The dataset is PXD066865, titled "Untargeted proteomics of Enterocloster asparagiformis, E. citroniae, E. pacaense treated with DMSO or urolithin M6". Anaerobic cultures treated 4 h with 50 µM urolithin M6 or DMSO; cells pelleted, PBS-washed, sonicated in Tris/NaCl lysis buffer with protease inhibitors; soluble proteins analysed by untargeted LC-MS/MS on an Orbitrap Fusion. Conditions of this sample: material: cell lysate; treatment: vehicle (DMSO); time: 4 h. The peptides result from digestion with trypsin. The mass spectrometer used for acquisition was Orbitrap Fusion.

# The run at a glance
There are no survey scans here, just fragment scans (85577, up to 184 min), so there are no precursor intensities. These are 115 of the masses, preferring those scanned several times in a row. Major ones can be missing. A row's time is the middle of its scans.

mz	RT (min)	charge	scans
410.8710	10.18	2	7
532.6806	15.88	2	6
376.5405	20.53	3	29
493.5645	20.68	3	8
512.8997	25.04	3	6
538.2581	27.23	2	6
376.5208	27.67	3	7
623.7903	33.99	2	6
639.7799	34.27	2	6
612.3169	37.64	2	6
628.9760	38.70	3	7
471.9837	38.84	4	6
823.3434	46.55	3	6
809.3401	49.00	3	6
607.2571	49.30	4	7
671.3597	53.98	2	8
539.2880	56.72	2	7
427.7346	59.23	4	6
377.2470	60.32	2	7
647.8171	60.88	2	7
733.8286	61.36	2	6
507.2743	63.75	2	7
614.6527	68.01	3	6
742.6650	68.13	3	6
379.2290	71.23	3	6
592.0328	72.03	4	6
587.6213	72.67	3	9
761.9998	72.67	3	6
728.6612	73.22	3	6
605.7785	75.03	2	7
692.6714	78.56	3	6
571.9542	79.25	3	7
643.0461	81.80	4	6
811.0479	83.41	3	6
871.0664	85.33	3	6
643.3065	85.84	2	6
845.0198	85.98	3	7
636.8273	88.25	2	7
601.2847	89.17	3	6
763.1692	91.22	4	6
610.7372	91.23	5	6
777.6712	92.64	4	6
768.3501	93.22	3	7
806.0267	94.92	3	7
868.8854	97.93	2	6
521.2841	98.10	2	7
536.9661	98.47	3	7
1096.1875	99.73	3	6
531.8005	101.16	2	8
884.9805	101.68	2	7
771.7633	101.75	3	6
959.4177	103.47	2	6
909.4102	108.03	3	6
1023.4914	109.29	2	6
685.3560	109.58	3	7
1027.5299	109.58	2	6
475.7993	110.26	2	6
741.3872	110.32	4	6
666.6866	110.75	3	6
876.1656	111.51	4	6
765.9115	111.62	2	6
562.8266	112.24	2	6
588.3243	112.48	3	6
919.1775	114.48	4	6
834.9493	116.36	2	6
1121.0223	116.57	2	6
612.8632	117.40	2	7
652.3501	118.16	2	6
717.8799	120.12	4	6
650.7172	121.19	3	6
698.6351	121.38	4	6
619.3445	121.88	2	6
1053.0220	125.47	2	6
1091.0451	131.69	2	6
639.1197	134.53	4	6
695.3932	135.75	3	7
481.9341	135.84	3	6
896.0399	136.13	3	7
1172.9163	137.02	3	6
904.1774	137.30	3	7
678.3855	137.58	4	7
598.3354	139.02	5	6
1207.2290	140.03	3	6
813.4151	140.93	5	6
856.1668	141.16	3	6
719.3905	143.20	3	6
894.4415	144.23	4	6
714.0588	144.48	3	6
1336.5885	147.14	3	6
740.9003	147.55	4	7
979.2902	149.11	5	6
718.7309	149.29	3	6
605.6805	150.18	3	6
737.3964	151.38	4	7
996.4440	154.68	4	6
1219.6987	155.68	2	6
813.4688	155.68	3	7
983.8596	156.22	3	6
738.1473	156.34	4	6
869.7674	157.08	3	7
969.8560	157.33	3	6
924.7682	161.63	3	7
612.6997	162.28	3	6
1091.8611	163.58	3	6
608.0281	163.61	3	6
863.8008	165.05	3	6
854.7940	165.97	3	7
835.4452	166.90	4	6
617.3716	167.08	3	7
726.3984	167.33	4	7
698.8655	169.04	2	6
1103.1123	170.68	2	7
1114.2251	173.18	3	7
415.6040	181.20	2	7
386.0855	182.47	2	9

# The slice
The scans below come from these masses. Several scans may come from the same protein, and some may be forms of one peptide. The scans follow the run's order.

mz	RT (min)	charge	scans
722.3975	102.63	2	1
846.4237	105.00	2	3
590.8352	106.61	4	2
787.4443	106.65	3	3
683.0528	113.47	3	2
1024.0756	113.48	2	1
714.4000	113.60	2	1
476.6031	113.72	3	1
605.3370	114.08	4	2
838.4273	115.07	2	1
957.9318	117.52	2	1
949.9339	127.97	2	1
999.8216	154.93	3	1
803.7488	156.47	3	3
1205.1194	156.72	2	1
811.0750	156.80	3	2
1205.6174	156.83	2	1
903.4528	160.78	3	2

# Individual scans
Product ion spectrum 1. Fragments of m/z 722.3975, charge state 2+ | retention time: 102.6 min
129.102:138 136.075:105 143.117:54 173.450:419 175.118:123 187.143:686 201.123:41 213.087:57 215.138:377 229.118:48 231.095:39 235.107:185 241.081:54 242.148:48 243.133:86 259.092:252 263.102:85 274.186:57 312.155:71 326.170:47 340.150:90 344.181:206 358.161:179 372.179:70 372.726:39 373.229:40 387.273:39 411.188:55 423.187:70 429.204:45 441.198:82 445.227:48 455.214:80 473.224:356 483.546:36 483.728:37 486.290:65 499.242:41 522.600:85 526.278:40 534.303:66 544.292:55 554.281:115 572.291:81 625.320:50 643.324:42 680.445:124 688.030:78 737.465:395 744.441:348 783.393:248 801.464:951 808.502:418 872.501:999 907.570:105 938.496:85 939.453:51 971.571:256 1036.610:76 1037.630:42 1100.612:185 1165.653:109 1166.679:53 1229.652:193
Putative peptide: TIEEVAGPIM(+15.99)LVR
Estimated probability: 50%
Alternatives: TIEEVAGPLM(+15.99)LVR, probability 50%
Mass alone cannot separate the I and L versions.
Protein: V-type ATP synthase beta chain (atpB, A0A3E2VCG1, Enterocloster citroniae)
Fragment ions (first sequence):
129.102 138 ?
136.075 105 ?
143.117 54 ?
173.450 419 ?
175.118 123 y1
187.143 686 a2
201.123 41 int. EV-CO
213.087 57 ?
215.138 377 b2
229.118 48 int. EV
231.095 39 int. EE-CO
235.107 185 ?
241.081 54 int. EE-H2O
242.148 48 ?
243.133 86 int. IE
259.092 252 int. EE
263.102 85 ?
274.186 57 y2
312.155 71 ?
326.170 47 b3-H2O
340.150 90 int. EEV-H2O
344.181 206 b3
358.161 179 int. EEV
372.179 70 int. IEE
372.726 39 y6++
373.229 40 ?
387.273 39 y3
411.188 55 ?
423.187 70 ?
429.204 45 ?
441.198 82 ?
445.227 48 a4
455.214 80 b4-H2O
473.224 356 b4
483.546 36 ?
483.728 37 ?
486.290 65 y9++
499.242 41 ?
522.600 85 ?
526.278 40 ?
534.303 66 y4
544.292 55 ?
554.281 115 b5-H2O
572.291 81 b5
625.320 50 b6-H2O
643.324 42 b6
680.445 124 y6-CH4SO
688.030 78 ?
737.465 395 y7-CH4SO
744.441 348 y6
783.393 248 ?
801.464 951 y7
808.502 418 y8-CH4SO
872.501 999 y8
907.570 105 y9-CH4SO
938.496 85 ?
939.453 51 ?
971.571 256 y9
1036.610 76 y10-CH4SO
1037.630 42 ?
1100.612 185 y10
1165.653 109 y11-CH4SO
1166.679 53 ?
1229.652 193 y11

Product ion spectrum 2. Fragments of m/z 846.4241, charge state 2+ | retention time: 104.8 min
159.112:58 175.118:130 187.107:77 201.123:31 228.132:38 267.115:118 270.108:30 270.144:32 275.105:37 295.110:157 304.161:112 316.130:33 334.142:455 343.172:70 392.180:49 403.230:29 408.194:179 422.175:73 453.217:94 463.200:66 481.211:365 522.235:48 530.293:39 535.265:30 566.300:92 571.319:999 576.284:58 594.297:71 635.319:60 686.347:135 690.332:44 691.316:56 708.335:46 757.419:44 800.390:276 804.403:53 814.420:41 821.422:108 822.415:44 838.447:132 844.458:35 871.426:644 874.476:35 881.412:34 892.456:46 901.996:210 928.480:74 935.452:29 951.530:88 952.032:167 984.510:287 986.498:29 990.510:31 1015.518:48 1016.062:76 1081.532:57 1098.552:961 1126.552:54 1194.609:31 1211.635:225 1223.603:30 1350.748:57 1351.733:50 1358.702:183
Putative peptide: SVM(+15.99)FINLANDPAVER
Estimated probability: 99%
Protein: V-type ATP synthase beta chain (atpB, A0A3E2VCG1, Enterocloster citroniae)
Fragment ions:
159.112 58 a2
175.118 130 y1
187.107 77 b2
201.123 31 ?
228.132 38 int. IN
267.115 118 int. M(+15.99)F-CO
270.108 30 ?
270.144 32 b3-CH4SO
275.105 37 ?
295.110 157 int. M(+15.99)F
304.161 112 y2
316.130 33 b3-H2O
334.142 455 b3
343.172 70 ?
392.180 49 y7-NH3++
403.230 29 y3
408.194 179 int. M(+15.99)FI
422.175 73 ?
453.217 94 a4
463.200 66 b4-H2O
481.211 365 b4
522.235 48 int. M(+15.99)FIN
530.293 39 b5-CH4SO
535.265 30 ?
566.300 92 a5
571.319 999 y5
576.284 58 b5-H2O
594.297 71 b5
635.319 60 ?
686.347 135 y6
690.332 44 b6-H2O
691.316 56 b6-NH3
708.335 46 b6
757.419 44 b7-CH4SO
800.390 276 y7
804.403 53 ?
814.420 41 prec-CH4SO++
821.422 108 b7
822.415 44 ?
838.447 132 ?
844.458 35 ?
871.426 644 y8
874.476 35 ?
881.412 34 ?
892.456 46 b8
901.996 210 ?
928.480 74 ?
935.452 29 ?
951.530 88 ?
952.032 167 ?
984.510 287 y9
986.498 29 ?
990.510 31 ?
1015.518 48 ?
1016.062 76 ?
1081.532 57 y10-NH3
1098.552 961 y10
1126.552 54 ?
1194.609 31 y11-NH3
1211.635 225 y11
1223.603 30 ?
1350.748 57 ?
1351.733 50 ?
1358.702 183 y12

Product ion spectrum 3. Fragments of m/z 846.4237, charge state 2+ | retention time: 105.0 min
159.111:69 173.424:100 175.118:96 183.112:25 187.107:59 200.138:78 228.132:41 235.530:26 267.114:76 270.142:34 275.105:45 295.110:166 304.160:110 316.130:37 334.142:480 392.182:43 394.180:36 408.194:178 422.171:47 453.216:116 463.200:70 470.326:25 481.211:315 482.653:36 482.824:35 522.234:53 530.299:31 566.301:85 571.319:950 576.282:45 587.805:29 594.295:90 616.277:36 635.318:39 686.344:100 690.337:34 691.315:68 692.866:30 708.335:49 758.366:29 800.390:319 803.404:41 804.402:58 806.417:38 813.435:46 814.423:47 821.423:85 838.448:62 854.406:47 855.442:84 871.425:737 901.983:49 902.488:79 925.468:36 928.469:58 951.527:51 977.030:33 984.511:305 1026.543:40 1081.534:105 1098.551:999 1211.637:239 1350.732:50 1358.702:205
The same precursor as scan 2 and at about the same time. Recurring here: that scan's y5, y6, y7, y8, y9, y10, y11 and y12.
Putative peptide: SVM(+15.99)FINLANDPAVER
Estimated probability: 99%
Protein: V-type ATP synthase beta chain (atpB, A0A3E2VCG1, Enterocloster citroniae)
Fragment ions:
159.111 69 a2
173.424 100 ?
175.118 96 y1
183.112 25 ?
187.107 59 b2
200.138 78 int. IN-CO
228.132 41 int. IN
235.530 26 ?
267.114 76 int. M(+15.99)F-CO
270.142 34 b3-CH4SO
275.105 45 ?
295.110 166 int. M(+15.99)F
304.160 110 y2
316.130 37 b3-H2O
334.142 480 b3
392.182 43 y7-NH3++
394.180 36 int. VM(+15.99)F
408.194 178 int. M(+15.99)FI
422.171 47 ?
453.216 116 a4
463.200 70 b4-H2O
470.326 25 ?
481.211 315 b4
482.653 36 ?
482.824 35 ?
522.234 53 int. M(+15.99)FIN
530.299 31 b5-CH4SO
566.301 85 a5
571.319 950 y5
576.282 45 b5-H2O
587.805 29 ?
594.295 90 b5
616.277 36 ?
635.318 39 ?
686.344 100 y6
690.337 34 ?
691.315 68 b6-NH3
692.866 30 ?
708.335 49 b6
758.366 29 ?
800.390 319 y7
803.404 41 b7-H2O
804.402 58 b7-NH3
806.417 38 ?
813.435 46 ?
814.423 47 prec-CH4SO++
821.423 85 b7
838.448 62 ?
854.406 47 y8-NH3
855.442 84 ?
871.425 737 y8
901.983 49 ?
902.488 79 ?
925.468 36 ?
928.469 58 ?
951.527 51 ?
977.030 33 ?
984.511 305 y9
1026.543 40 ?
1081.534 105 y10-NH3
1098.551 999 y10
1211.637 239 y11
1350.732 50 ?
1358.702 205 y12

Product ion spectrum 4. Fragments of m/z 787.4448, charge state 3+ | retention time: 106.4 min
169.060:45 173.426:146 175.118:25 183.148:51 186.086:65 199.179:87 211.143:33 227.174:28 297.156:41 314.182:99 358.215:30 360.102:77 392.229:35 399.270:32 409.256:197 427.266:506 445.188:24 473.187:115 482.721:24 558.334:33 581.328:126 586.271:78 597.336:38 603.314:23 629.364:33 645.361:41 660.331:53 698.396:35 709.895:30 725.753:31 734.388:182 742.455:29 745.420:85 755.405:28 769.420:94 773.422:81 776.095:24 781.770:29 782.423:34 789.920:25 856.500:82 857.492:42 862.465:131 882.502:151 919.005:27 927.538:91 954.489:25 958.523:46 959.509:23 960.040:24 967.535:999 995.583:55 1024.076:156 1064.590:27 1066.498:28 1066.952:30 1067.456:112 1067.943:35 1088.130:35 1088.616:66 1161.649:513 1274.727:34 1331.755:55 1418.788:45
Putative peptide: GQKLPIFSASGLPHANLAAQIAR
Estimated probability: 99%
Protein: V-type ATP synthase beta chain (atpB, A0A3E2VCG1, Enterocloster citroniae)
Fragment ions:
169.060 45 b2-NH3
173.426 146 ?
175.118 25 y1
183.148 51 int. LP-CO
186.086 65 b2
199.179 87 ?
211.143 33 int. LP
227.174 28 ?
297.156 41 b3-NH3
314.182 99 b3
358.215 30 ?
360.102 77 ?
392.229 35 ?
399.270 32 a4
409.256 197 b4-H2O
427.266 506 b4
445.188 24 ?
473.187 115 ?
482.721 24 ?
558.334 33 y5
581.328 126 y11++
586.271 78 ?
597.336 38 ?
603.314 23 int. PIFSAS
629.364 33 ?
645.361 41 ?
660.331 53 ?
698.396 35 ?
709.895 30 y14++
725.753 31 y21+++
734.388 182 ?
742.455 29 y7
745.420 85 y15++
755.405 28 ?
769.420 94 ?
773.422 81 ?
776.095 24 ?
781.770 29 prec-NH3+++
782.423 34 ?
789.920 25 ?
856.500 82 y8
857.492 42 ?
862.465 131 y17++
882.502 151 ?
919.005 27 y18++
927.538 91 y9
954.489 25 ?
958.523 46 y19-H2O++
959.509 23 ?
960.040 24 ?
967.535 999 y19++
995.583 55 ?
1024.076 156 y20++
1064.590 27 y10
1066.498 28 ?
1066.952 30 ?
1067.456 112 ?
1067.943 35 ?
1088.130 35 y21++
1088.616 66 ?
1161.649 513 y11
1274.727 34 y12
1331.755 55 y13
1418.788 45 y14

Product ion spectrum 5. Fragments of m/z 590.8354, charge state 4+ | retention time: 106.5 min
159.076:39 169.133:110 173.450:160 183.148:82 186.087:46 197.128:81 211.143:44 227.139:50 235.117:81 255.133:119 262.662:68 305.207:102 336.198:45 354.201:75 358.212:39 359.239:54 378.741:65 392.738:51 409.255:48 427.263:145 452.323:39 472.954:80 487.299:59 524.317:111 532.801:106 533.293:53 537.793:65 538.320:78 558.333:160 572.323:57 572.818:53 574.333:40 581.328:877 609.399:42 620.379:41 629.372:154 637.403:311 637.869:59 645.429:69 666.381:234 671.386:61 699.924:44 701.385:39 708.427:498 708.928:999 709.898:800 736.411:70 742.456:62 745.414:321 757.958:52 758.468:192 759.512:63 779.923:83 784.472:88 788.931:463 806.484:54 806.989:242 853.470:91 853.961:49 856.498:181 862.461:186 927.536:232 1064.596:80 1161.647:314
Same neutral mass as scan 4, in a different charge state and at about the same time. The peaks in common include that scan's y8, y9, y10, y11, y11++, y14++, y15++ and y17++.
Putative peptide: GQKLPIFSASGLPHANLAAQIAR
Estimated probability: 99%
Protein: V-type ATP synthase beta chain (atpB, A0A3E2VCG1, Enterocloster citroniae)
Fragment ions:
159.076 39 int. SA
169.133 110 ?
173.450 160 ?
183.148 82 int. LP-CO
186.087 46 b2
197.128 81 ?
211.143 44 int. LP
227.139 50 ?
235.117 81 int. PH
255.133 119 ?
262.662 68 b5++
305.207 102 ?
336.198 45 ?
354.201 75 ?
358.212 39 int. PIF
359.239 54 y3
378.741 65 ?
392.738 51 b7++
409.255 48 b4-H2O
427.263 145 b4
452.323 39 int. KLPI
472.954 80 ?
487.299 59 y4
524.317 111 b5
532.801 106 y10++
533.293 53 ?
537.793 65 ?
538.320 78 ?
558.333 160 y5
572.323 57 ?
572.818 53 y11-NH3++
574.333 40 ?
581.328 877 y11++
609.399 42 ?
620.379 41 b6-NH3
629.372 154 y6
637.403 311 b6
637.869 59 y12++
645.429 69 ?
666.381 234 y13++
671.386 61 ?
699.924 44 ?
701.385 39 y14-NH3++
708.427 498 ?
708.928 999 ?
709.898 800 y14++
736.411 70 y15-H2O++
742.456 62 y7
745.414 321 y15++
757.958 52 ?
758.468 192 ?
759.512 63 ?
779.923 83 y16-H2O++
784.472 88 b7
788.931 463 y16++
806.484 54 ?
806.989 242 ?
853.470 91 ?
853.961 49 ?
856.498 181 y8
862.461 186 y17++
927.536 232 y9
1064.596 80 y10
1161.647 314 y11

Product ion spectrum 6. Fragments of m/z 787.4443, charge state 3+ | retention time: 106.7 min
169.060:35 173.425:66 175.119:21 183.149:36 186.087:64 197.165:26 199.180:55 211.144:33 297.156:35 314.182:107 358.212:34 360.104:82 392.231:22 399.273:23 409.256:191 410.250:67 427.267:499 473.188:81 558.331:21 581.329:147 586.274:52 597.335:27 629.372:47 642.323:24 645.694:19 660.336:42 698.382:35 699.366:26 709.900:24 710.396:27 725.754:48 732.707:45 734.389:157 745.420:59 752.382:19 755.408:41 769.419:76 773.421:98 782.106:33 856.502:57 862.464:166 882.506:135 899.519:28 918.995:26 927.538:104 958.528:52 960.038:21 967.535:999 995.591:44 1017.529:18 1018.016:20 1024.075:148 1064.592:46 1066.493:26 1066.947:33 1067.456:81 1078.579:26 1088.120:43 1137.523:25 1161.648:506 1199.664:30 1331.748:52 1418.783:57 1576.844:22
The same neutral mass as scan 5, in a different charge state and at about the same time. The peaks in common include scan 5's y8, y9, y10, y11, y11++, y14++, y15++ and y17++.
Putative peptide: GQKLPIFSASGLPHANLAAQIAR
Estimated probability: 99%
Protein: V-type ATP synthase beta chain (atpB, A0A3E2VCG1, Enterocloster citroniae)
Fragment ions:
169.060 35 b2-NH3
173.425 66 ?
175.119 21 y1
183.149 36 int. LP-CO
186.087 64 b2
197.165 26 ?
199.180 55 ?
211.144 33 int. LP
297.156 35 b3-NH3
314.182 107 b3
358.212 34 int. PIF
360.104 82 ?
392.231 22 ?
399.273 23 a4
409.256 191 b4-H2O
410.250 67 ?
427.267 499 b4
473.188 81 ?
558.331 21 y5
581.329 147 y11++
586.274 52 ?
597.335 27 ?
629.372 47 y6
642.323 24 ?
645.694 19 ?
660.336 42 ?
698.382 35 ?
699.366 26 ?
709.900 24 y14++
710.396 27 y14++ iso1
725.754 48 y21+++
732.707 45 ?
734.389 157 ?
745.420 59 y15++
752.382 19 ?
755.408 41 ?
769.419 76 ?
773.421 98 ?
782.106 33 ?
856.502 57 y8
862.464 166 y17++
882.506 135 ?
899.519 28 ?
918.995 26 y18++
927.538 104 y9
958.528 52 y19-H2O++
960.038 21 ?
967.535 999 y19++
995.591 44 ?
1017.529 18 ?
1018.016 20 ?
1024.075 148 y20++
1064.592 46 y10
1066.493 26 ?
1066.947 33 ?
1067.456 81 ?
1078.579 26 ?
1088.120 43 y21++
1137.523 25 ?
1161.648 506 y11
1199.664 30 b12
1331.748 52 y13
1418.783 57 y14
1576.844 22 y16

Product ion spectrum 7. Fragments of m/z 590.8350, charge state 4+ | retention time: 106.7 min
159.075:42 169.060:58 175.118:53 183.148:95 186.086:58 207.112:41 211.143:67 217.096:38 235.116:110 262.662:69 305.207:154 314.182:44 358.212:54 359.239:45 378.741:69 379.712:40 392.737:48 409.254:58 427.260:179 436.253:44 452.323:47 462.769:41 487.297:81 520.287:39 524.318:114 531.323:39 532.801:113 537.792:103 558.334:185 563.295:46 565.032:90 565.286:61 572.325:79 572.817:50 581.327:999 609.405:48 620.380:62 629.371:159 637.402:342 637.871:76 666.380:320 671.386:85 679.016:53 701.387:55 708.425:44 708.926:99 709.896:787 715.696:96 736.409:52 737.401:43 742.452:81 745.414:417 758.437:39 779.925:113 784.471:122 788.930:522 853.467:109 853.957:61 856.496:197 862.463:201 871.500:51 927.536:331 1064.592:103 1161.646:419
Same neutral mass as scan 6, at another charge and at about the same time. Shared peaks include that scan's y8, y9, y10, y11, y11++, y14++, y15++ and y17++.
Putative peptide: GQKLPIFSASGLPHANLAAQIAR
Estimated probability: 99%
Protein: V-type ATP synthase beta chain (atpB, A0A3E2VCG1, Enterocloster citroniae)
Fragment ions:
159.075 42 int. SA
169.060 58 b2-NH3
175.118 53 y1
183.148 95 int. LP-CO
186.086 58 b2
207.112 41 ?
211.143 67 int. LP
217.096 38 ?
235.116 110 int. PH
262.662 69 b5++
305.207 154 ?
314.182 44 b3
358.212 54 int. PIF
359.239 45 y3
378.741 69 ?
379.712 40 ?
392.737 48 b7++
409.254 58 b4-H2O
427.260 179 ?
436.253 44 b8++
452.323 47 int. KLPI
462.769 41 b9-H2O++
487.297 81 y4
520.287 39 ?
524.318 114 b5
531.323 39 ?
532.801 113 y10++
537.792 103 ?
558.334 185 y5
563.295 46 ?
565.032 90 ?
565.286 61 ?
572.325 79 ?
572.817 50 y11-NH3++
581.327 999 y11++
609.405 48 a6
620.380 62 b6-NH3
629.371 159 y6
637.402 342 b6
637.871 76 y12++
666.380 320 y13++
671.386 85 ?
679.016 53 ?
701.387 55 y14-NH3++
708.425 44 ?
708.926 99 ?
709.896 787 y14++
715.696 96 ?
736.409 52 y15-H2O++
737.401 43 ?
742.452 81 y7
745.414 417 y15++
758.437 39 ?
779.925 113 y16-H2O++
784.471 122 b7
788.930 522 y16++
853.467 109 ?
853.957 61 y17-NH3++
856.496 197 y8
862.463 201 y17++
871.500 51 b8
927.536 331 y9
1064.592 103 y10
1161.646 419 y11

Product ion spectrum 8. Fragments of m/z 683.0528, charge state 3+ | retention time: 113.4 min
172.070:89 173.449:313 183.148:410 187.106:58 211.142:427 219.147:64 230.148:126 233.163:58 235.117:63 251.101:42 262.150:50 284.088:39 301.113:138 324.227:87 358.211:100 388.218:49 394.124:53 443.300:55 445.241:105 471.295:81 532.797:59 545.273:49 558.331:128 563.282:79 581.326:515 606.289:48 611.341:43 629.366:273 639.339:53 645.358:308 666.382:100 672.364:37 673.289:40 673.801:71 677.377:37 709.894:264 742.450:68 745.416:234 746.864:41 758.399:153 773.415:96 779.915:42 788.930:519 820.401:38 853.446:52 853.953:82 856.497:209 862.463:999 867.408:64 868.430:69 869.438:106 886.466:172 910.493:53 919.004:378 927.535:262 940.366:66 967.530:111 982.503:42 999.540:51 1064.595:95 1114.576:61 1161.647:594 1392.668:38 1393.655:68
Relative to scan 7, this peptide measures about 313.17 Da lighter. The peaks in common include that scan's y9, y10, y10++, y11, y11++, y13++, y16++ and y17++. Shifted by that mass: that scan's b5 to 211.142 (b2 here), b6 to 324.227 (b3 here), b7 to 471.295 (b4 here), b8 to 558.331 (b5 here).
Putative peptide: LPIFSASGLPHANLAAQIAR
Estimated probability: 99%
Protein: V-type ATP synthase beta chain (atpB, A0A3E2VCG1, Enterocloster citroniae)
Fragment ions:
172.070 89 ?
173.449 313 ?
183.148 410 a2
187.106 58 ?
211.142 427 b2
219.147 64 ?
230.148 126 ?
233.163 58 ?
235.117 63 int. PH
251.101 42 ?
262.150 50 ?
284.088 39 ?
301.113 138 ?
324.227 87 b3
358.211 100 int. PIF
388.218 49 ?
394.124 53 ?
443.300 55 a4
445.241 105 int. PIFS
471.295 81 b4
532.797 59 y10++
545.273 49 ?
558.331 128 b5
563.282 79 ?
581.326 515 y11++
606.289 48 ?
611.341 43 ?
629.366 273 b6
639.339 53 ?
645.358 308 y19+++
666.382 100 y13++
672.364 37 ?
673.289 40 ?
673.801 71 ?
677.377 37 prec-NH3+++
709.894 264 b14++
742.450 68 y7
745.416 234 b15++
746.864 41 ?
758.399 153 ?
773.415 96 b8
779.915 42 y16-H2O++
788.930 519 y16++
820.401 38 ?
853.446 52 ?
853.953 82 y17-NH3++
856.497 209 y8
862.463 999 y17++
867.408 64 ?
868.430 69 ?
869.438 106 ?
886.466 172 ?
910.493 53 ?
919.004 378 y18++
927.535 262 y9
940.366 66 ?
967.530 111 y19++
982.503 42 ?
999.540 51 ?
1064.595 95 y10
1114.576 61 ?
1161.647 594 y11
1392.668 38 ?
1393.655 68 ?

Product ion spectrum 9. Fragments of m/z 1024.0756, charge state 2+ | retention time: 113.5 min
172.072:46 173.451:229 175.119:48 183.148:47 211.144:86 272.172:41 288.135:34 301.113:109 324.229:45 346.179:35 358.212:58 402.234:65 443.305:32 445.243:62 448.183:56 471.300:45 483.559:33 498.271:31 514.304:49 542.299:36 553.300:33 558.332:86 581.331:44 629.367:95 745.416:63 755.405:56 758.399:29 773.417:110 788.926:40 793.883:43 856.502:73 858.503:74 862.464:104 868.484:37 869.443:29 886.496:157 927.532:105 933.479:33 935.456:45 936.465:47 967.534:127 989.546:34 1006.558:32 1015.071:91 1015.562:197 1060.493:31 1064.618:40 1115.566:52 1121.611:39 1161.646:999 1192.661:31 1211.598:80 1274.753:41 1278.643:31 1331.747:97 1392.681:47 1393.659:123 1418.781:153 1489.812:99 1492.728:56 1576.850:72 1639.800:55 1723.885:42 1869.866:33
Same neutral mass as scan 8, at another charge and at about the same time. The peaks in common include that scan's b15++, y8, y9, y11, y11++, y16++, y17++ and y19++.
Putative peptide: LPIFSASGLPHANLAAQIAR
Estimated probability: 99%
Protein: V-type ATP synthase beta chain (atpB, A0A3E2VCG1, Enterocloster citroniae)
Fragment ions:
172.072 46 ?
173.451 229 ?
175.119 48 y1
183.148 47 a2
211.144 86 b2
272.172 41 ?
288.135 34 ?
301.113 109 ?
324.229 45 b3
346.179 35 ?
358.212 58 int. PIF
402.234 65 ?
443.305 32 a4
445.243 62 int. PIFS
448.183 56 ?
471.300 45 b4
483.559 33 ?
498.271 31 ?
514.304 49 ?
542.299 36 ?
553.300 33 ?
558.332 86 b5
581.331 44 y11++
629.367 95 b6
745.416 63 b15++
755.405 56 b8-H2O
758.399 29 ?
773.417 110 b8
788.926 40 y16++
793.883 43 ?
856.502 73 y8
858.503 74 a9
862.464 104 y17++
868.484 37 b9-H2O
869.443 29 ?
886.496 157 b9
927.532 105 y9
933.479 33 ?
935.456 45 ?
936.465 47 ?
967.534 127 y19++
989.546 34 ?
1006.558 32 ?
1015.071 91 prec-H2O++
1015.562 197 prec-NH3++
1060.493 31 ?
1064.618 40 ?
1115.566 52 ?
1121.611 39 ?
1161.646 999 y11
1192.661 31 ?
1211.598 80 ?
1274.753 41 y12
1278.643 31 ?
1331.747 97 y13
1392.681 47 ?
1393.659 123 ?
1418.781 153 b14
1489.812 99 b15
1492.728 56 ?
1576.850 72 y16
1639.800 55 ?
1723.885 42 ?
1869.866 33 ?

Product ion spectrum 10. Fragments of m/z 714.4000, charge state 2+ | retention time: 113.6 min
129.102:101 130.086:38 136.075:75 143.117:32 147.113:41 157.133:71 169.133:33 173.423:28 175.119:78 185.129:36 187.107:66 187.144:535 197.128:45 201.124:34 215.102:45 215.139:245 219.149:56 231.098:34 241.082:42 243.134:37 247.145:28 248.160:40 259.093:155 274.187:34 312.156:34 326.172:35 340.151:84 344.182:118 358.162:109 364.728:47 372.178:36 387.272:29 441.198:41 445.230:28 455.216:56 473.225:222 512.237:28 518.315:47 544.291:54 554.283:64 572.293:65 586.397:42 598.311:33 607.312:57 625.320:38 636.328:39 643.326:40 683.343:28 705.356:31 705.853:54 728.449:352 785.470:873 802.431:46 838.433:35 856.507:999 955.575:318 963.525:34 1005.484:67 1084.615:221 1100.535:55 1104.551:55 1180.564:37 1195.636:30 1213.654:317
Putative peptide: TIEEVAGPIMLVR
Estimated probability: 50%
Alternatives: TIEEVAGPLMLVR, probability 50%
Mass alone cannot separate the I and L versions.
Protein: V-type ATP synthase beta chain (atpB, A0A3E2VCG1, Enterocloster citroniae)
Fragment ions (first sequence):
129.102 101 ?
130.086 38 ?
136.075 75 ?
143.117 32 ?
147.113 41 ?
157.133 71 ?
169.133 33 ?
173.423 28 ?
175.119 78 y1
185.129 36 ?
187.107 66 ?
187.144 535 a2
197.128 45 b2-H2O
201.124 34 ?
215.102 45 ?
215.139 245 b2
219.149 56 ?
231.098 34 int. EE-CO
241.082 42 int. EE-H2O
243.134 37 int. IE
247.145 28 ?
248.160 40 ?
259.093 155 int. EE
274.187 34 y2
312.156 34 ?
326.172 35 b3-H2O
340.151 84 int. EEV-H2O
344.182 118 b3
358.162 109 int. EEV
364.728 47 y6++
372.178 36 int. IEE
387.272 29 y3
441.198 41 ?
445.230 28 a4
455.216 56 b4-H2O
473.225 222 b4
512.237 28 ?
518.315 47 y4
544.291 54 ?
554.283 64 b5-H2O
572.293 65 b5
586.397 42 ?
598.311 33 ?
607.312 57 ?
625.320 38 b6-H2O
636.328 39 ?
643.326 40 b6
683.343 28 ?
705.356 31 ?
705.853 54 ?
728.449 352 y6
785.470 873 y7
802.431 46 ?
838.433 35 ?
856.507 999 y8
955.575 318 y9
963.525 34 ?
1005.484 67 ?
1084.615 221 y10
1100.535 55 ?
1104.551 55 ?
1180.564 37 ?
1195.636 30 ?
1213.654 317 y11

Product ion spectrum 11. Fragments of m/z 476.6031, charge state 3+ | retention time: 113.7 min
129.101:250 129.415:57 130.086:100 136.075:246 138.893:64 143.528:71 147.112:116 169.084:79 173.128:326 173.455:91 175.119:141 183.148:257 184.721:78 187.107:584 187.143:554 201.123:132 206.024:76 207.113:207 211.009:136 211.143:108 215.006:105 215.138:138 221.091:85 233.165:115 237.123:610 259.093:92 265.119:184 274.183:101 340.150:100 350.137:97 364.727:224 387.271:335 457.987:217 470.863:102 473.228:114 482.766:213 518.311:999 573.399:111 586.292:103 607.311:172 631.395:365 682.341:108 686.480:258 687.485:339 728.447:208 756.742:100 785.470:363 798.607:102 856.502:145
Putative peptide: TIEEVAGPIMLVR
Estimated probability: 50%
Alternatives: TIEEVAGPLMLVR, probability 50%
Mass alone cannot separate the I and L versions.
Protein: V-type ATP synthase beta chain (atpB, A0A3E2VCG1, Enterocloster citroniae)
Fragment ions (first sequence):
129.101 250 ?
129.415 57 ?
130.086 100 ?
136.075 246 ?
138.893 64 ?
143.528 71 ?
147.112 116 ?
169.084 79 ?
173.128 326 ?
173.455 91 ?
175.119 141 y1
183.148 257 ?
184.721 78 ?
187.107 584 ?
187.143 554 a2
201.123 132 ?
206.024 76 ?
207.113 207 ?
211.009 136 ?
211.143 108 ?
215.006 105 ?
215.138 138 b2
221.091 85 ?
233.165 115 ?
237.123 610 ?
259.093 92 ?
265.119 184 ?
274.183 101 y2
340.150 100 ?
350.137 97 ?
364.727 224 y6++
387.271 335 y3
457.987 217 ?
470.863 102 ?
473.228 114 b4
482.766 213 ?
518.311 999 y4
573.399 111 ?
586.292 103 ?
607.311 172 ?
631.395 365 y5
682.341 108 b7-H2O
686.480 258 ?
687.485 339 ?
728.447 208 y6
756.742 100 ?
785.470 363 y7
798.607 102 ?
856.502 145 y8

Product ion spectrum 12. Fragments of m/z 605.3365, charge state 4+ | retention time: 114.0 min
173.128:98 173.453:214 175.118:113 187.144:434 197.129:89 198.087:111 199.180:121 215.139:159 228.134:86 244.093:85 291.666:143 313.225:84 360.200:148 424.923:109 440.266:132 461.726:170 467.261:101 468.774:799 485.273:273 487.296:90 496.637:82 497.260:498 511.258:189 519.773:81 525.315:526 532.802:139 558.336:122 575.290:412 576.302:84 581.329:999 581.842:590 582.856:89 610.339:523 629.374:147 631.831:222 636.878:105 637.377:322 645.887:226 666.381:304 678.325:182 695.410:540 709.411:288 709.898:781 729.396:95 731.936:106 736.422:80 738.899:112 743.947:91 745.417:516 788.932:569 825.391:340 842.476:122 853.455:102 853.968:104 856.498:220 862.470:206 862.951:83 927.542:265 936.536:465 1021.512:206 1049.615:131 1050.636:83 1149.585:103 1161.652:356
Compared with scan 4, this peptide measures about 58.00 Da heavier. Shared peaks include that scan's y5, y8, y9, y11, y11++, y14++, y15++ and y17++. Shifted by that mass: scan 4's b4 to 485.273.
Putative peptide: GQK(+58.01)LPIFSASGLPHANLAAQIAR
Estimated probability: 60%
Protein: V-type ATP synthase beta chain (atpB, A0A3E2VCG1, Enterocloster citroniae), if the peptide is right
Fragment ions:
173.128 98 ?
173.453 214 ?
175.118 113 y1
187.144 434 ?
197.129 89 ?
198.087 111 ?
199.180 121 ?
215.139 159 ?
228.134 86 int. NL
244.093 85 ?
291.666 143 b5++
313.225 84 ?
360.200 148 ?
424.923 109 ?
440.266 132 ?
461.726 170 ?
467.261 101 b4-H2O
468.774 799 ?
485.273 273 b4
487.296 90 y4
496.637 82 ?
497.260 498 ?
511.258 189 ?
519.773 81 ?
525.315 526 ?
532.802 139 y10++
558.336 122 y5
575.290 412 ?
576.302 84 ?
581.329 999 y11++
581.842 590 ?
582.856 89 ?
610.339 523 ?
629.374 147 y6
631.831 222 ?
636.878 105 ?
637.377 322 ?
645.887 226 ?
666.381 304 y13++
678.325 182 ?
695.410 540 b6
709.411 288 ?
709.898 781 y14++
729.396 95 ?
731.936 106 ?
736.422 80 ?
738.899 112 ?
743.947 91 ?
745.417 516 y15++
788.932 569 y16++
825.391 340 ?
842.476 122 b7
853.455 102 y17-H2O++
853.968 104 ?
856.498 220 y8
862.470 206 y17++
862.951 83 ?
927.542 265 y9
936.536 465 ?
1021.512 206 ?
1049.615 131 ?
1050.636 83 ?
1149.585 103 ?
1161.652 356 y11

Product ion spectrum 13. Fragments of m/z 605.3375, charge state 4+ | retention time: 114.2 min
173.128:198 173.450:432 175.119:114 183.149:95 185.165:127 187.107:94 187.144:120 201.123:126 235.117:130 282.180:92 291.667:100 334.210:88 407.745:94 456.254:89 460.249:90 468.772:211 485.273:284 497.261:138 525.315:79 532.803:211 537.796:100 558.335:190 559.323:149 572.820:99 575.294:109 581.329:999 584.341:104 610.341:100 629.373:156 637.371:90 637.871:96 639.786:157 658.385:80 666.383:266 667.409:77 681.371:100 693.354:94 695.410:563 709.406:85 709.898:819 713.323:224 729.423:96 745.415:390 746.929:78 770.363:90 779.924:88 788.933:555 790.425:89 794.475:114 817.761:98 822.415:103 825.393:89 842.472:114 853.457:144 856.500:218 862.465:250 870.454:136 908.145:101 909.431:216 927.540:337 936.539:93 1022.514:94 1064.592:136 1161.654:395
Relative to scan 4, the neutral mass is about 58.01 Da heavier. The peaks in common include that scan's y8, y9, y10, y11, y11++, y14++, y15++ and y17++. Moved by the same mass: scan 4's b4 to 485.273.
Putative peptide: GQK(+58.01)LPIFSASGLPHANLAAQIAR
Estimated probability: 70%
Protein: V-type ATP synthase beta chain (atpB, A0A3E2VCG1, Enterocloster citroniae), if the peptide is right
Fragment ions:
173.128 198 ?
173.450 432 ?
175.119 114 y1
183.149 95 ?
185.165 127 ?
187.107 94 ?
187.144 120 ?
201.123 126 ?
235.117 130 int. PH
282.180 92 ?
291.667 100 b5++
334.210 88 ?
407.745 94 ?
456.254 89 b8-H2O++
460.249 90 ?
468.772 211 ?
485.273 284 b4
497.261 138 ?
525.315 79 ?
532.803 211 y10++
537.796 100 ?
558.335 190 y5
559.323 149 ?
572.820 99 y11-NH3++
575.294 109 ?
581.329 999 y11++
584.341 104 ?
610.341 100 ?
629.373 156 y6
637.371 90 ?
637.871 96 y12++
639.786 157 ?
658.385 80 ?
666.383 266 y13++
667.409 77 ?
681.371 100 ?
693.354 94 ?
695.410 563 b6
709.406 85 ?
709.898 819 y14++
713.323 224 ?
729.423 96 ?
745.415 390 y15++
746.929 78 ?
770.363 90 ?
779.924 88 y16-H2O++
788.933 555 y16++
790.425 89 ?
794.475 114 ?
817.761 98 ?
822.415 103 ?
825.393 89 ?
842.472 114 b7
853.457 144 y17-H2O++
856.500 218 y8
862.465 250 y17++
870.454 136 ?
908.145 101 ?
909.431 216 ?
927.540 337 y9
936.539 93 ?
1022.514 94 ?
1064.592 136 y10
1161.654 395 y11

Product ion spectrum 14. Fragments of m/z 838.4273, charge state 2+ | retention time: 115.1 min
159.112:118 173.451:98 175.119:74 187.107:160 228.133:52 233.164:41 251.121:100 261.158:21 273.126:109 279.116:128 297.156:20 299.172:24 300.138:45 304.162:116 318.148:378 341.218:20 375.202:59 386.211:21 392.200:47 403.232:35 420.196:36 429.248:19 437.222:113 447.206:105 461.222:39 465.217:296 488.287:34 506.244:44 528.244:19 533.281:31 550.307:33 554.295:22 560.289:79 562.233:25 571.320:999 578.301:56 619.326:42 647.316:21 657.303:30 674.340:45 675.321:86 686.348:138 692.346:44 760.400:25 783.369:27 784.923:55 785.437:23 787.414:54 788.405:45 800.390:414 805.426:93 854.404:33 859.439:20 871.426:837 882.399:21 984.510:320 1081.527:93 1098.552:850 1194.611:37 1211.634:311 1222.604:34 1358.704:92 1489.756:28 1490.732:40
Compared with scan 3, the neutral mass is about 15.99 Da lighter. The peaks in common include that scan's y5, y6, y7, y8, y9, y10, y11 and y12. Moved by the same mass: that scan's b3 to 318.148, b4 to 465.217, b5 to 578.301, b6 to 692.346, b7 to 805.426.
Putative peptide: SVMFINLANDPAVER
Estimated probability: 99%
Protein: V-type ATP synthase beta chain (atpB, A0A3E2VCG1, Enterocloster citroniae)
Fragment ions:
159.112 118 a2
173.451 98 ?
175.119 74 y1
187.107 160 b2
228.133 52 int. IN
233.164 41 int. FI-CO
251.121 100 int. MF-CO
261.158 21 int. FI
273.126 109 ?
279.116 128 int. MF
297.156 20 ?
299.172 24 int. NLA
300.138 45 b3-H2O
304.162 116 y2
318.148 378 b3
341.218 20 int. INL
375.202 59 int. FIN
386.211 21 ?
392.200 47 int. MFI
403.232 35 y3
420.196 36 ?
429.248 19 ?
437.222 113 a4
447.206 105 b4-H2O
461.222 39 ?
465.217 296 b4
488.287 34 int. FINL
506.244 44 int. MFIN
528.244 19 ?
533.281 31 ?
550.307 33 a5
554.295 22 y5-NH3
560.289 79 b5-H2O
562.233 25 ?
571.320 999 y5
578.301 56 b5
619.326 42 ?
647.316 21 ?
657.303 30 ?
674.340 45 ?
675.321 86 b6-NH3
686.348 138 y6
692.346 44 b6
760.400 25 ?
783.369 27 y7-NH3
784.923 55 ?
785.437 23 ?
787.414 54 b7-H2O
788.405 45 b7-NH3
800.390 414 y7
805.426 93 b7
854.404 33 y8-NH3
859.439 20 b8-NH3
871.426 837 y8
882.399 21 ?
984.510 320 y9
1081.527 93 y10-NH3
1098.552 850 y10
1194.611 37 y11-NH3
1211.634 311 y11
1222.604 34 ?
1358.704 92 y12
1489.756 28 y13
1490.732 40 ?

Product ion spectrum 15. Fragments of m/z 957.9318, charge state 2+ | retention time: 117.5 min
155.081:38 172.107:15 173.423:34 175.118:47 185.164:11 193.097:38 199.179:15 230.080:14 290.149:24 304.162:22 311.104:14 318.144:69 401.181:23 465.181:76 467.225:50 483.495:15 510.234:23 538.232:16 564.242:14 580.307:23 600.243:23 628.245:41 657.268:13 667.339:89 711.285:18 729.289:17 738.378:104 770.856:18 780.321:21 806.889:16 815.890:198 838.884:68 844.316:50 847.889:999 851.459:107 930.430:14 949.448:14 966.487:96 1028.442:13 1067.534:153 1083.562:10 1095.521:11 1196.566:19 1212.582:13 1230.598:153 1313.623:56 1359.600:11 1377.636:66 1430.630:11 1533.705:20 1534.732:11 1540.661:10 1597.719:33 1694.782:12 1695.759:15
Putative peptide: GYPGYM(+15.99)YTDLASLYER
Estimated probability: 99%
Protein: V-type ATP synthase beta chain (atpB, A0A3E2VCG1, Enterocloster citroniae)
Fragment ions:
155.081 38 int. PG
172.107 15 ?
173.423 34 ?
175.118 47 y1
185.164 11 ?
193.097 38 a2
199.179 15 ?
230.080 14 ?
290.149 24 a3
304.162 22 y2
311.104 14 int. YM(+15.99)
318.144 69 b3
401.181 23 ?
465.181 76 int. PGYM(+15.99)
467.225 50 y3
483.495 15 ?
510.234 23 a5
538.232 16 b5
564.242 14 ?
580.307 23 y4
600.243 23 ?
628.245 41 int. PGYM(+15.99)Y
657.268 13 ?
667.339 89 y5
711.285 18 ?
729.289 17 int. PGYM(+15.99)YT
738.378 104 y6
770.856 18 y12++
780.321 21 ?
806.889 16 ?
815.890 198 y14-CH4SO++
838.884 68 y14-H2O++
844.316 50 ?
847.889 999 y14++
851.459 107 y7
930.430 14 ?
949.448 14 ?
966.487 96 y8
1028.442 13 ?
1067.534 153 y9
1083.562 10 ?
1095.521 11 ?
1196.566 19 ?
1212.582 13 y10-H2O
1230.598 153 y10
1313.623 56 ?
1359.600 11 ?
1377.636 66 y11
1430.630 11 b13-H2O
1533.705 20 ?
1534.732 11 ?
1540.661 10 ?
1597.719 33 y13
1694.782 12 y14
1695.759 15 ?

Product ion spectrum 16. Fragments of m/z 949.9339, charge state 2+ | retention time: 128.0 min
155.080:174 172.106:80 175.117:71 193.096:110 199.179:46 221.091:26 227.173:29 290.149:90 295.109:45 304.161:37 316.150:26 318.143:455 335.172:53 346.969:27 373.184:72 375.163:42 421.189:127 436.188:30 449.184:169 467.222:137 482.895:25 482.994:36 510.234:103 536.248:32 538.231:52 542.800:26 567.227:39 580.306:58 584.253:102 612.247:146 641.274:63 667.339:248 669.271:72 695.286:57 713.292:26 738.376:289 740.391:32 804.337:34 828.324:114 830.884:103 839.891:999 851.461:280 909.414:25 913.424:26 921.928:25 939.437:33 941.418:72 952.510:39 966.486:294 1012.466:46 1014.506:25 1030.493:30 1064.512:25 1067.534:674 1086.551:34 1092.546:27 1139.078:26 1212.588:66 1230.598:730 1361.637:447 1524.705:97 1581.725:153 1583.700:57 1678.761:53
Against scan 15, this peptide measures about 16.00 Da lighter. Shared peaks include that scan's y3, y4, y5, y6, y7, y8, y9 and y10. Moved by the same mass, divided by the ion's charge: that scan's y11 to 1361.637, y13 to 1581.725, y14 to 1678.761, y14++ to 839.891.
Putative peptide: GYPGYMYTDLASLYER
Estimated probability: 99%
Protein: V-type ATP synthase beta chain (atpB, A0A3E2VCG1, Enterocloster citroniae)
Fragment ions:
155.080 174 int. PG
172.106 80 ?
175.117 71 y1
193.096 110 a2
199.179 46 ?
221.091 26 b2
227.173 29 ?
290.149 90 a3
295.109 45 int. YM
304.161 37 y2
316.150 26 ?
318.143 455 b3
335.172 53 ?
346.969 27 ?
373.184 72 ?
375.163 42 b4
421.189 127 ?
436.188 30 ?
449.184 169 int. PGYM
467.222 137 y3
482.895 25 ?
482.994 36 ?
510.234 103 a5
536.248 32 ?
538.231 52 b5
542.800 26 ?
567.227 39 ?
580.306 58 y4
584.253 102 ?
612.247 146 int. PGYMY
641.274 63 a6
667.339 248 y5
669.271 72 b6
695.286 57 ?
713.292 26 int. PGYMYT
738.376 289 y6
740.391 32 ?
804.337 34 ?
828.324 114 ?
830.884 103 y14-H2O++
839.891 999 y14++
851.461 280 y7
909.414 25 ?
913.424 26 ?
921.928 25 ?
939.437 33 ?
941.418 72 prec-NH3++
952.510 39 ?
966.486 294 y8
1012.466 46 ?
1014.506 25 ?
1030.493 30 ?
1064.512 25 ?
1067.534 674 y9
1086.551 34 ?
1092.546 27 ?
1139.078 26 ?
1212.588 66 y10-H2O
1230.598 730 y10
1361.637 447 y11
1524.705 97 y12
1581.725 153 y13
1583.700 57 ?
1678.761 53 y14

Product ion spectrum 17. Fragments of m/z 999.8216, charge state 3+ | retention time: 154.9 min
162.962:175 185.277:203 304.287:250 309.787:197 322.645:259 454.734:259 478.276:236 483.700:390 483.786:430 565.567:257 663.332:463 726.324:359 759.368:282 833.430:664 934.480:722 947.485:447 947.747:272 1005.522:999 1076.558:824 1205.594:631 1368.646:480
Putative peptide: C[+58.0055]KVLEIDGGNAMVQLYEAATGINLDSSK
Estimated probability: 90%
Protein: V-type ATP synthase beta chain (atpB, A0A3E2VCG1, Enterocloster citroniae)
Fragment ions:
162.962 175 ?
185.277 203 ?
304.287 250 ?
309.787 197 ?
322.645 259 ?
454.734 259 ?
478.276 236 ?
483.700 390 ?
483.786 430 ?
565.567 257 ?
663.332 463 y6
726.324 359 ?
759.368 282 ?
833.430 664 y8
934.480 722 y9
947.485 447 y18-NH3++
947.747 272 ?
1005.522 999 y10
1076.558 824 y11
1205.594 631 y12
1368.646 480 y13

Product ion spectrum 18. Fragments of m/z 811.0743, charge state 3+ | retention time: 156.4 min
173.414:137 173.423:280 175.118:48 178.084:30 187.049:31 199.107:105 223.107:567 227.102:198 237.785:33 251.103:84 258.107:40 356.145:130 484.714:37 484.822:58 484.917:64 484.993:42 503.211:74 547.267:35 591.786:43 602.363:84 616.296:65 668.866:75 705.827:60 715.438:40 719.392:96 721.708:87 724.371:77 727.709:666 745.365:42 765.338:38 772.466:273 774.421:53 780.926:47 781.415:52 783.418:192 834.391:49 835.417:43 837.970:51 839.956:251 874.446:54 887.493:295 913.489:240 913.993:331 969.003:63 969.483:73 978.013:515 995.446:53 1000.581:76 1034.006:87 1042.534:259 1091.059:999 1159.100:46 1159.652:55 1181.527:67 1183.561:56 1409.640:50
Putative peptide: SYPEEFIQTGVSAIDGLNTLVR, carrying a sodium ion in place of a proton (+21.982 Da) at an undetermined site
Estimated probability: 90%
Protein: V-type ATP synthase beta chain (atpB, A0A3E2VCG1, Enterocloster citroniae)
Fragment ions:
173.414 137 ?
173.423 280 ?
175.118 48 y1
178.084 30 ?
187.049 31 ?
199.107 105 int. PE-CO
223.107 567 a2
227.102 198 int. PE
237.785 33 ?
251.103 84 b2
258.107 40 ?
356.145 130 int. PEE
484.714 37 ?
484.822 58 ?
484.917 64 ?
484.993 42 ?
503.211 74 int. PEEF
547.267 35 ?
591.786 43 ?
602.363 84 y5
616.296 65 int. PEEFI
668.866 75 y13++
705.827 60 ?
715.438 40 y6
719.392 96 y14++
721.708 87 ?
724.371 77 ?
727.709 666 y20+++
745.365 42 ?
765.338 38 ?
772.466 273 y7
774.421 53 y15-H2O++
780.926 47 ?
781.415 52 ?
783.418 192 y15++
834.391 49 ?
835.417 43 ?
837.970 51 ?
839.956 251 y16++
874.446 54 ?
887.493 295 ?
913.489 240 y17++
913.993 331 y17++ iso1
969.003 63 y18-H2O++
969.483 73 y18-NH3++
978.013 515 y18++
995.446 53 ?
1000.581 76 ?
1034.006 87 y19-NH3++
1042.534 259 y19++
1091.059 999 y20++
1159.100 46 ?
1159.652 55 ?
1181.527 67 ?
1183.561 56 ?
1409.640 50 b13

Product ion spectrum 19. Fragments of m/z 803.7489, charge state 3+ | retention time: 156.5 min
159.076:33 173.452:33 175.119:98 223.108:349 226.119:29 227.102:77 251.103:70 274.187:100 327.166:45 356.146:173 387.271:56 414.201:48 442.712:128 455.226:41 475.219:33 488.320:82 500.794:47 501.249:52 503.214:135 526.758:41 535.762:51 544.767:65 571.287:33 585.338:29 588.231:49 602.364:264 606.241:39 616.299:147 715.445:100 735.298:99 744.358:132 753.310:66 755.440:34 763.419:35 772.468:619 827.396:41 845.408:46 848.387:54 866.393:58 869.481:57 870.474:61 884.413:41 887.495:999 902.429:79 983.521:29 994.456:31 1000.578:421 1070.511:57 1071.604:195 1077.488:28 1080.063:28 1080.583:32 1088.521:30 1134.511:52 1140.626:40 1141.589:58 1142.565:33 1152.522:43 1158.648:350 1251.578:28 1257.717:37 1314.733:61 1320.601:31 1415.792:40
Compared with scan 18, the neutral mass is about 21.98 Da lighter. The peaks in common include that scan's b2, y1, y5, y6 and y7. Shifted by that mass, divided by the ion's charge: scan 18's y20++ to 1080.063.
Putative peptide: SYPEEFIQTGVSAIDGLNTLVR
Estimated probability: 99%
Protein: V-type ATP synthase beta chain (atpB, A0A3E2VCG1, Enterocloster citroniae)
Fragment ions:
159.076 33 int. TG
173.452 33 ?
175.119 98 y1
223.108 349 a2
226.119 29 ?
227.102 77 int. PE
251.103 70 b2
274.187 100 y2
327.166 45 ?
356.146 173 int. PEE
387.271 56 y3
414.201 48 ?
442.712 128 ?
455.226 41 ?
475.219 33 ?
488.320 82 y4
500.794 47 y9++
501.249 52 ?
503.214 135 int. PEEF
526.758 41 ?
535.762 51 ?
544.767 65 ?
571.287 33 ?
585.338 29 y5-NH3
588.231 49 b5-H2O
602.364 264 y5
606.241 39 b5
616.299 147 int. PEEFI
715.445 100 y6
735.298 99 b6-H2O
744.358 132 int. PEEFIQ
753.310 66 b6
755.440 34 y7-NH3
763.419 35 y15-H2O++
772.468 619 y7
827.396 41 ?
845.408 46 ?
848.387 54 b7-H2O
866.393 58 b7
869.481 57 y8-H2O
870.474 61 y8-NH3
884.413 41 ?
887.495 999 y8
902.429 79 ?
983.521 29 ?
994.456 31 b8
1000.578 421 y9
1070.511 57 ?
1071.604 195 ?
1077.488 28 b9-H2O
1080.063 28 y20++
1080.583 32 ?
1088.521 30 ?
1134.511 52 b10-H2O
1140.626 40 ?
1141.589 58 ?
1142.565 33 ?
1152.522 43 b10
1158.648 350 y11
1251.578 28 ?
1257.717 37 y12
1314.733 61 y13
1320.601 31 b12-H2O
1415.792 40 y14

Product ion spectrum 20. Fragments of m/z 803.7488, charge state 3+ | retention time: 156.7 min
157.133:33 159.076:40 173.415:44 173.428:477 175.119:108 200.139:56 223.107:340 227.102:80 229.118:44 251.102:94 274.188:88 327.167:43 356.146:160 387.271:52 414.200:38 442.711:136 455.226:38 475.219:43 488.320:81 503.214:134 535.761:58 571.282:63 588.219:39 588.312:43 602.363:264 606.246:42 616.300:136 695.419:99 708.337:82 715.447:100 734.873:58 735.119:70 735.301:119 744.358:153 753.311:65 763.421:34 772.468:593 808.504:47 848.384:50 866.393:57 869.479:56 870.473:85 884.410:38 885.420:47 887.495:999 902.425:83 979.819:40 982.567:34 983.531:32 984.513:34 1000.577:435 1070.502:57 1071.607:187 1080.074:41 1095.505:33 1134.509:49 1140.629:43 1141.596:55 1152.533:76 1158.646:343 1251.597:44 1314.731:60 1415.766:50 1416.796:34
Same precursor as scan 19 and at about the same time. The peaks in common include that scan's y5, y6, y7, y8, y9, y11, y13 and y20++.
Putative peptide: SYPEEFIQTGVSAIDGLNTLVR
Estimated probability: 99%
Protein: V-type ATP synthase beta chain (atpB, A0A3E2VCG1, Enterocloster citroniae)
Fragment ions:
157.133 33 ?
159.076 40 int. TG
173.415 44 ?
173.428 477 ?
175.119 108 y1
200.139 56 ?
223.107 340 a2
227.102 80 int. PE
229.118 44 int. ID
251.102 94 b2
274.188 88 y2
327.167 43 ?
356.146 160 int. PEE
387.271 52 y3
414.200 38 ?
442.711 136 ?
455.226 38 ?
475.219 43 ?
488.320 81 y4
503.214 134 int. PEEF
535.761 58 ?
571.282 63 ?
588.219 39 ?
588.312 43 ?
602.363 264 y5
606.246 42 b5
616.300 136 int. PEEFI
695.419 99 ?
708.337 82 ?
715.447 100 y6
734.873 58 ?
735.119 70 ?
735.301 119 b6-H2O
744.358 153 int. PEEFIQ
753.311 65 b6
763.421 34 y15-H2O++
772.468 593 y7
808.504 47 ?
848.384 50 b7-H2O
866.393 57 b7
869.479 56 y8-H2O
870.473 85 y8-NH3
884.410 38 ?
885.420 47 ?
887.495 999 y8
902.425 83 ?
979.819 40 ?
982.567 34 y9-H2O
983.531 32 ?
984.513 34 ?
1000.577 435 y9
1070.502 57 ?
1071.607 187 y10
1080.074 41 y20++
1095.505 33 b9
1134.509 49 b10-H2O
1140.629 43 y11-H2O
1141.596 55 ?
1152.533 76 b10
1158.646 343 y11
1251.597 44 b11
1314.731 60 y13
1415.766 50 ?
1416.796 34 ?

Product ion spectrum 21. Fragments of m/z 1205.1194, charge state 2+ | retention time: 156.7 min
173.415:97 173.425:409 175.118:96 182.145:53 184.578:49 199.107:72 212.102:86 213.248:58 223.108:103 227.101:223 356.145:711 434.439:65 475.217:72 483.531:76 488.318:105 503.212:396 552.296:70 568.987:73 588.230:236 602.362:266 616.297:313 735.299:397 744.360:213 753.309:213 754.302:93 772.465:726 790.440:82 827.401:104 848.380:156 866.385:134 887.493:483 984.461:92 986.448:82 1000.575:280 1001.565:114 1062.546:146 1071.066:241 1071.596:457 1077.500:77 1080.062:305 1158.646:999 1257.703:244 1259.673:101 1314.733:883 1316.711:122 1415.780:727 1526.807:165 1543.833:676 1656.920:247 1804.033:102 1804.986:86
The same neutral mass as scan 20, at another charge and at about the same time. Shared peaks include that scan's y4, y5, y7, y8, y9, y11, y13 and y20++.
Putative peptide: SYPEEFIQTGVSAIDGLNTLVR
Estimated probability: 99%
Protein: V-type ATP synthase beta chain (atpB, A0A3E2VCG1, Enterocloster citroniae)
Fragment ions:
173.415 97 ?
173.425 409 ?
175.118 96 y1
182.145 53 ?
184.578 49 ?
199.107 72 int. PE-CO
212.102 86 ?
213.248 58 ?
223.108 103 a2
227.101 223 int. PE
356.145 711 int. PEE
434.439 65 ?
475.217 72 ?
483.531 76 ?
488.318 105 y4
503.212 396 int. PEEF
552.296 70 ?
568.987 73 ?
588.230 236 b5-H2O
602.362 266 y5
616.297 313 int. PEEFI
735.299 397 b6-H2O
744.360 213 ?
753.309 213 b6
754.302 93 ?
772.465 726 y7
790.440 82 ?
827.401 104 ?
848.380 156 b7-H2O
866.385 134 b7
887.493 483 y8
984.461 92 ?
986.448 82 ?
1000.575 280 y9
1001.565 114 ?
1062.546 146 ?
1071.066 241 y20-H2O++
1071.596 457 ?
1077.500 77 ?
1080.062 305 y20++
1158.646 999 y11
1257.703 244 y12
1259.673 101 ?
1314.733 883 y13
1316.711 122 ?
1415.780 727 y14
1526.807 165 y15-NH3
1543.833 676 y15
1656.920 247 y16
1804.033 102 ?
1804.986 86 ?

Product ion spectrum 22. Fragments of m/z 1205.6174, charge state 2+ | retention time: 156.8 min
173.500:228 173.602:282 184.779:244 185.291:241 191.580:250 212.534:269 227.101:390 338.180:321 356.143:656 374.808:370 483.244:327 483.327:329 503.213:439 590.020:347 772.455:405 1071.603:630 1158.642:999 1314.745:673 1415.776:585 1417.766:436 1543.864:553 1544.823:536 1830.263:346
Putative peptide: SYPEEFIQTGVSAIDGLNTLVR at M+1
Estimated probability: 70%
Alternatives: SYPEEFIQ(+0.98)TGVSAIDGLNTLVR, probability 20%
Either deamidation, or the instrument picked a heavier isotope.
Protein: V-type ATP synthase beta chain (atpB, A0A3E2VCG1, Enterocloster citroniae)
Fragment ions (first sequence):
173.500 228 ?
173.602 282 ?
184.779 244 ?
185.291 241 ?
191.580 250 ?
212.534 269 ?
227.101 390 ?
338.180 321 ?
356.143 656 int. PEE
374.808 370 ?
483.244 327 ?
483.327 329 ?
503.213 439 int. PEEF
590.020 347 ?
772.455 405 y7
1071.603 630 y10
1158.642 999 y11
1314.745 673 y13
1415.776 585 y14
1417.766 436 ?
1543.864 553 y15
1544.823 536 ?
1830.263 346 ?

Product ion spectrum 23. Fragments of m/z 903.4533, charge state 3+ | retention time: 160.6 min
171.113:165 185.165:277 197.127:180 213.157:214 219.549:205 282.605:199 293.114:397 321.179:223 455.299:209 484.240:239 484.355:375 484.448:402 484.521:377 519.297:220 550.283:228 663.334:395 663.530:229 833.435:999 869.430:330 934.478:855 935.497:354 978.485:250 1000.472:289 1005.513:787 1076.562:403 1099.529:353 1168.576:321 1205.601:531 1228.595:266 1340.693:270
Relative to scan 17, this peptide measures about 289.10 Da lighter. The peaks in common include that scan's y6, y8, y9, y10, y11 and y12.
Putative peptide: VLEIDGGNAMVQLYEAATGINLDSSK
Estimated probability: 90%
Protein: V-type ATP synthase beta chain (atpB, A0A3E2VCG1, Enterocloster citroniae)
Fragment ions:
171.113 165 int. GI
185.165 277 a2
197.127 180 ?
213.157 214 b2
219.549 205 ?
282.605 199 ?
293.114 397 int. YE
321.179 223 y3
455.299 209 ?
484.240 239 ?
484.355 375 ?
484.448 402 ?
484.521 377 ?
519.297 220 ?
550.283 228 ?
663.334 395 y6
663.530 229 ?
833.435 999 y8
869.430 330 b9
934.478 855 y9
935.497 354 ?
978.485 250 ?
1000.472 289 b10
1005.513 787 y10
1076.562 403 y11
1099.529 353 b11
1168.576 321 ?
1205.601 531 y12
1228.595 266 ?
1340.693 270 b13

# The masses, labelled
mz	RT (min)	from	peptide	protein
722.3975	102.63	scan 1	TIEEVAGPIM(+15.99)LVR (I or L uncertain)	atpB
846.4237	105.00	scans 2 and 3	SVM(+15.99)FINLANDPAVER	atpB
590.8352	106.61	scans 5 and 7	GQKLPIFSASGLPHANLAAQIAR	atpB
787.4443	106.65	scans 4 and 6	GQKLPIFSASGLPHANLAAQIAR	atpB
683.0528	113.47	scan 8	LPIFSASGLPHANLAAQIAR	atpB
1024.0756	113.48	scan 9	LPIFSASGLPHANLAAQIAR	atpB
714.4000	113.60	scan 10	TIEEVAGPIMLVR (I or L uncertain)	atpB
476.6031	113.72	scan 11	TIEEVAGPIMLVR (I or L uncertain)	atpB
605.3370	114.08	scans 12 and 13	GQK(+58.01)LPIFSASGLPHANLAAQIAR (uncertain)	atpB, if the peptide is right
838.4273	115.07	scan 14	SVMFINLANDPAVER	atpB
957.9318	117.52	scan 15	GYPGYM(+15.99)YTDLASLYER	atpB
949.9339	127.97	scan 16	GYPGYMYTDLASLYER	atpB
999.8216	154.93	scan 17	C[+58.0055]KVLEIDGGNAMVQLYEAATGINLDSSK	atpB
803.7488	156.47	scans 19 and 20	SYPEEFIQTGVSAIDGLNTLVR	atpB
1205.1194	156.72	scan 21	SYPEEFIQTGVSAIDGLNTLVR	atpB
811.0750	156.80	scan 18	SYPEEFIQTGVSAIDGLNTLVR, carrying a sodium ion in place of a proton (+21.982 Da) at an undetermined site	atpB
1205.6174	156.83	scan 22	SYPEEFIQTGVSAIDGLNTLVR at M+1 (uncertain)	atpB
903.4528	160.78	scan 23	VLEIDGGNAMVQLYEAATGINLDSSK	atpB

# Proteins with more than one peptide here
- Scans 1, 2, 3, 4, 5, 6, 7, 8, 9, 10, 11, 14, 15, 16, 17, 18, 19, 20, 21, 22 and 23: 8 peptides of V-type ATP synthase beta chain (atpB, A0A3E2VCG1, Enterocloster citroniae). These scans cover residues 7-19, 42-69, 122-166, 207-221 and 272-287 of its 457 residues. Scans 12 and 13 may belong here too.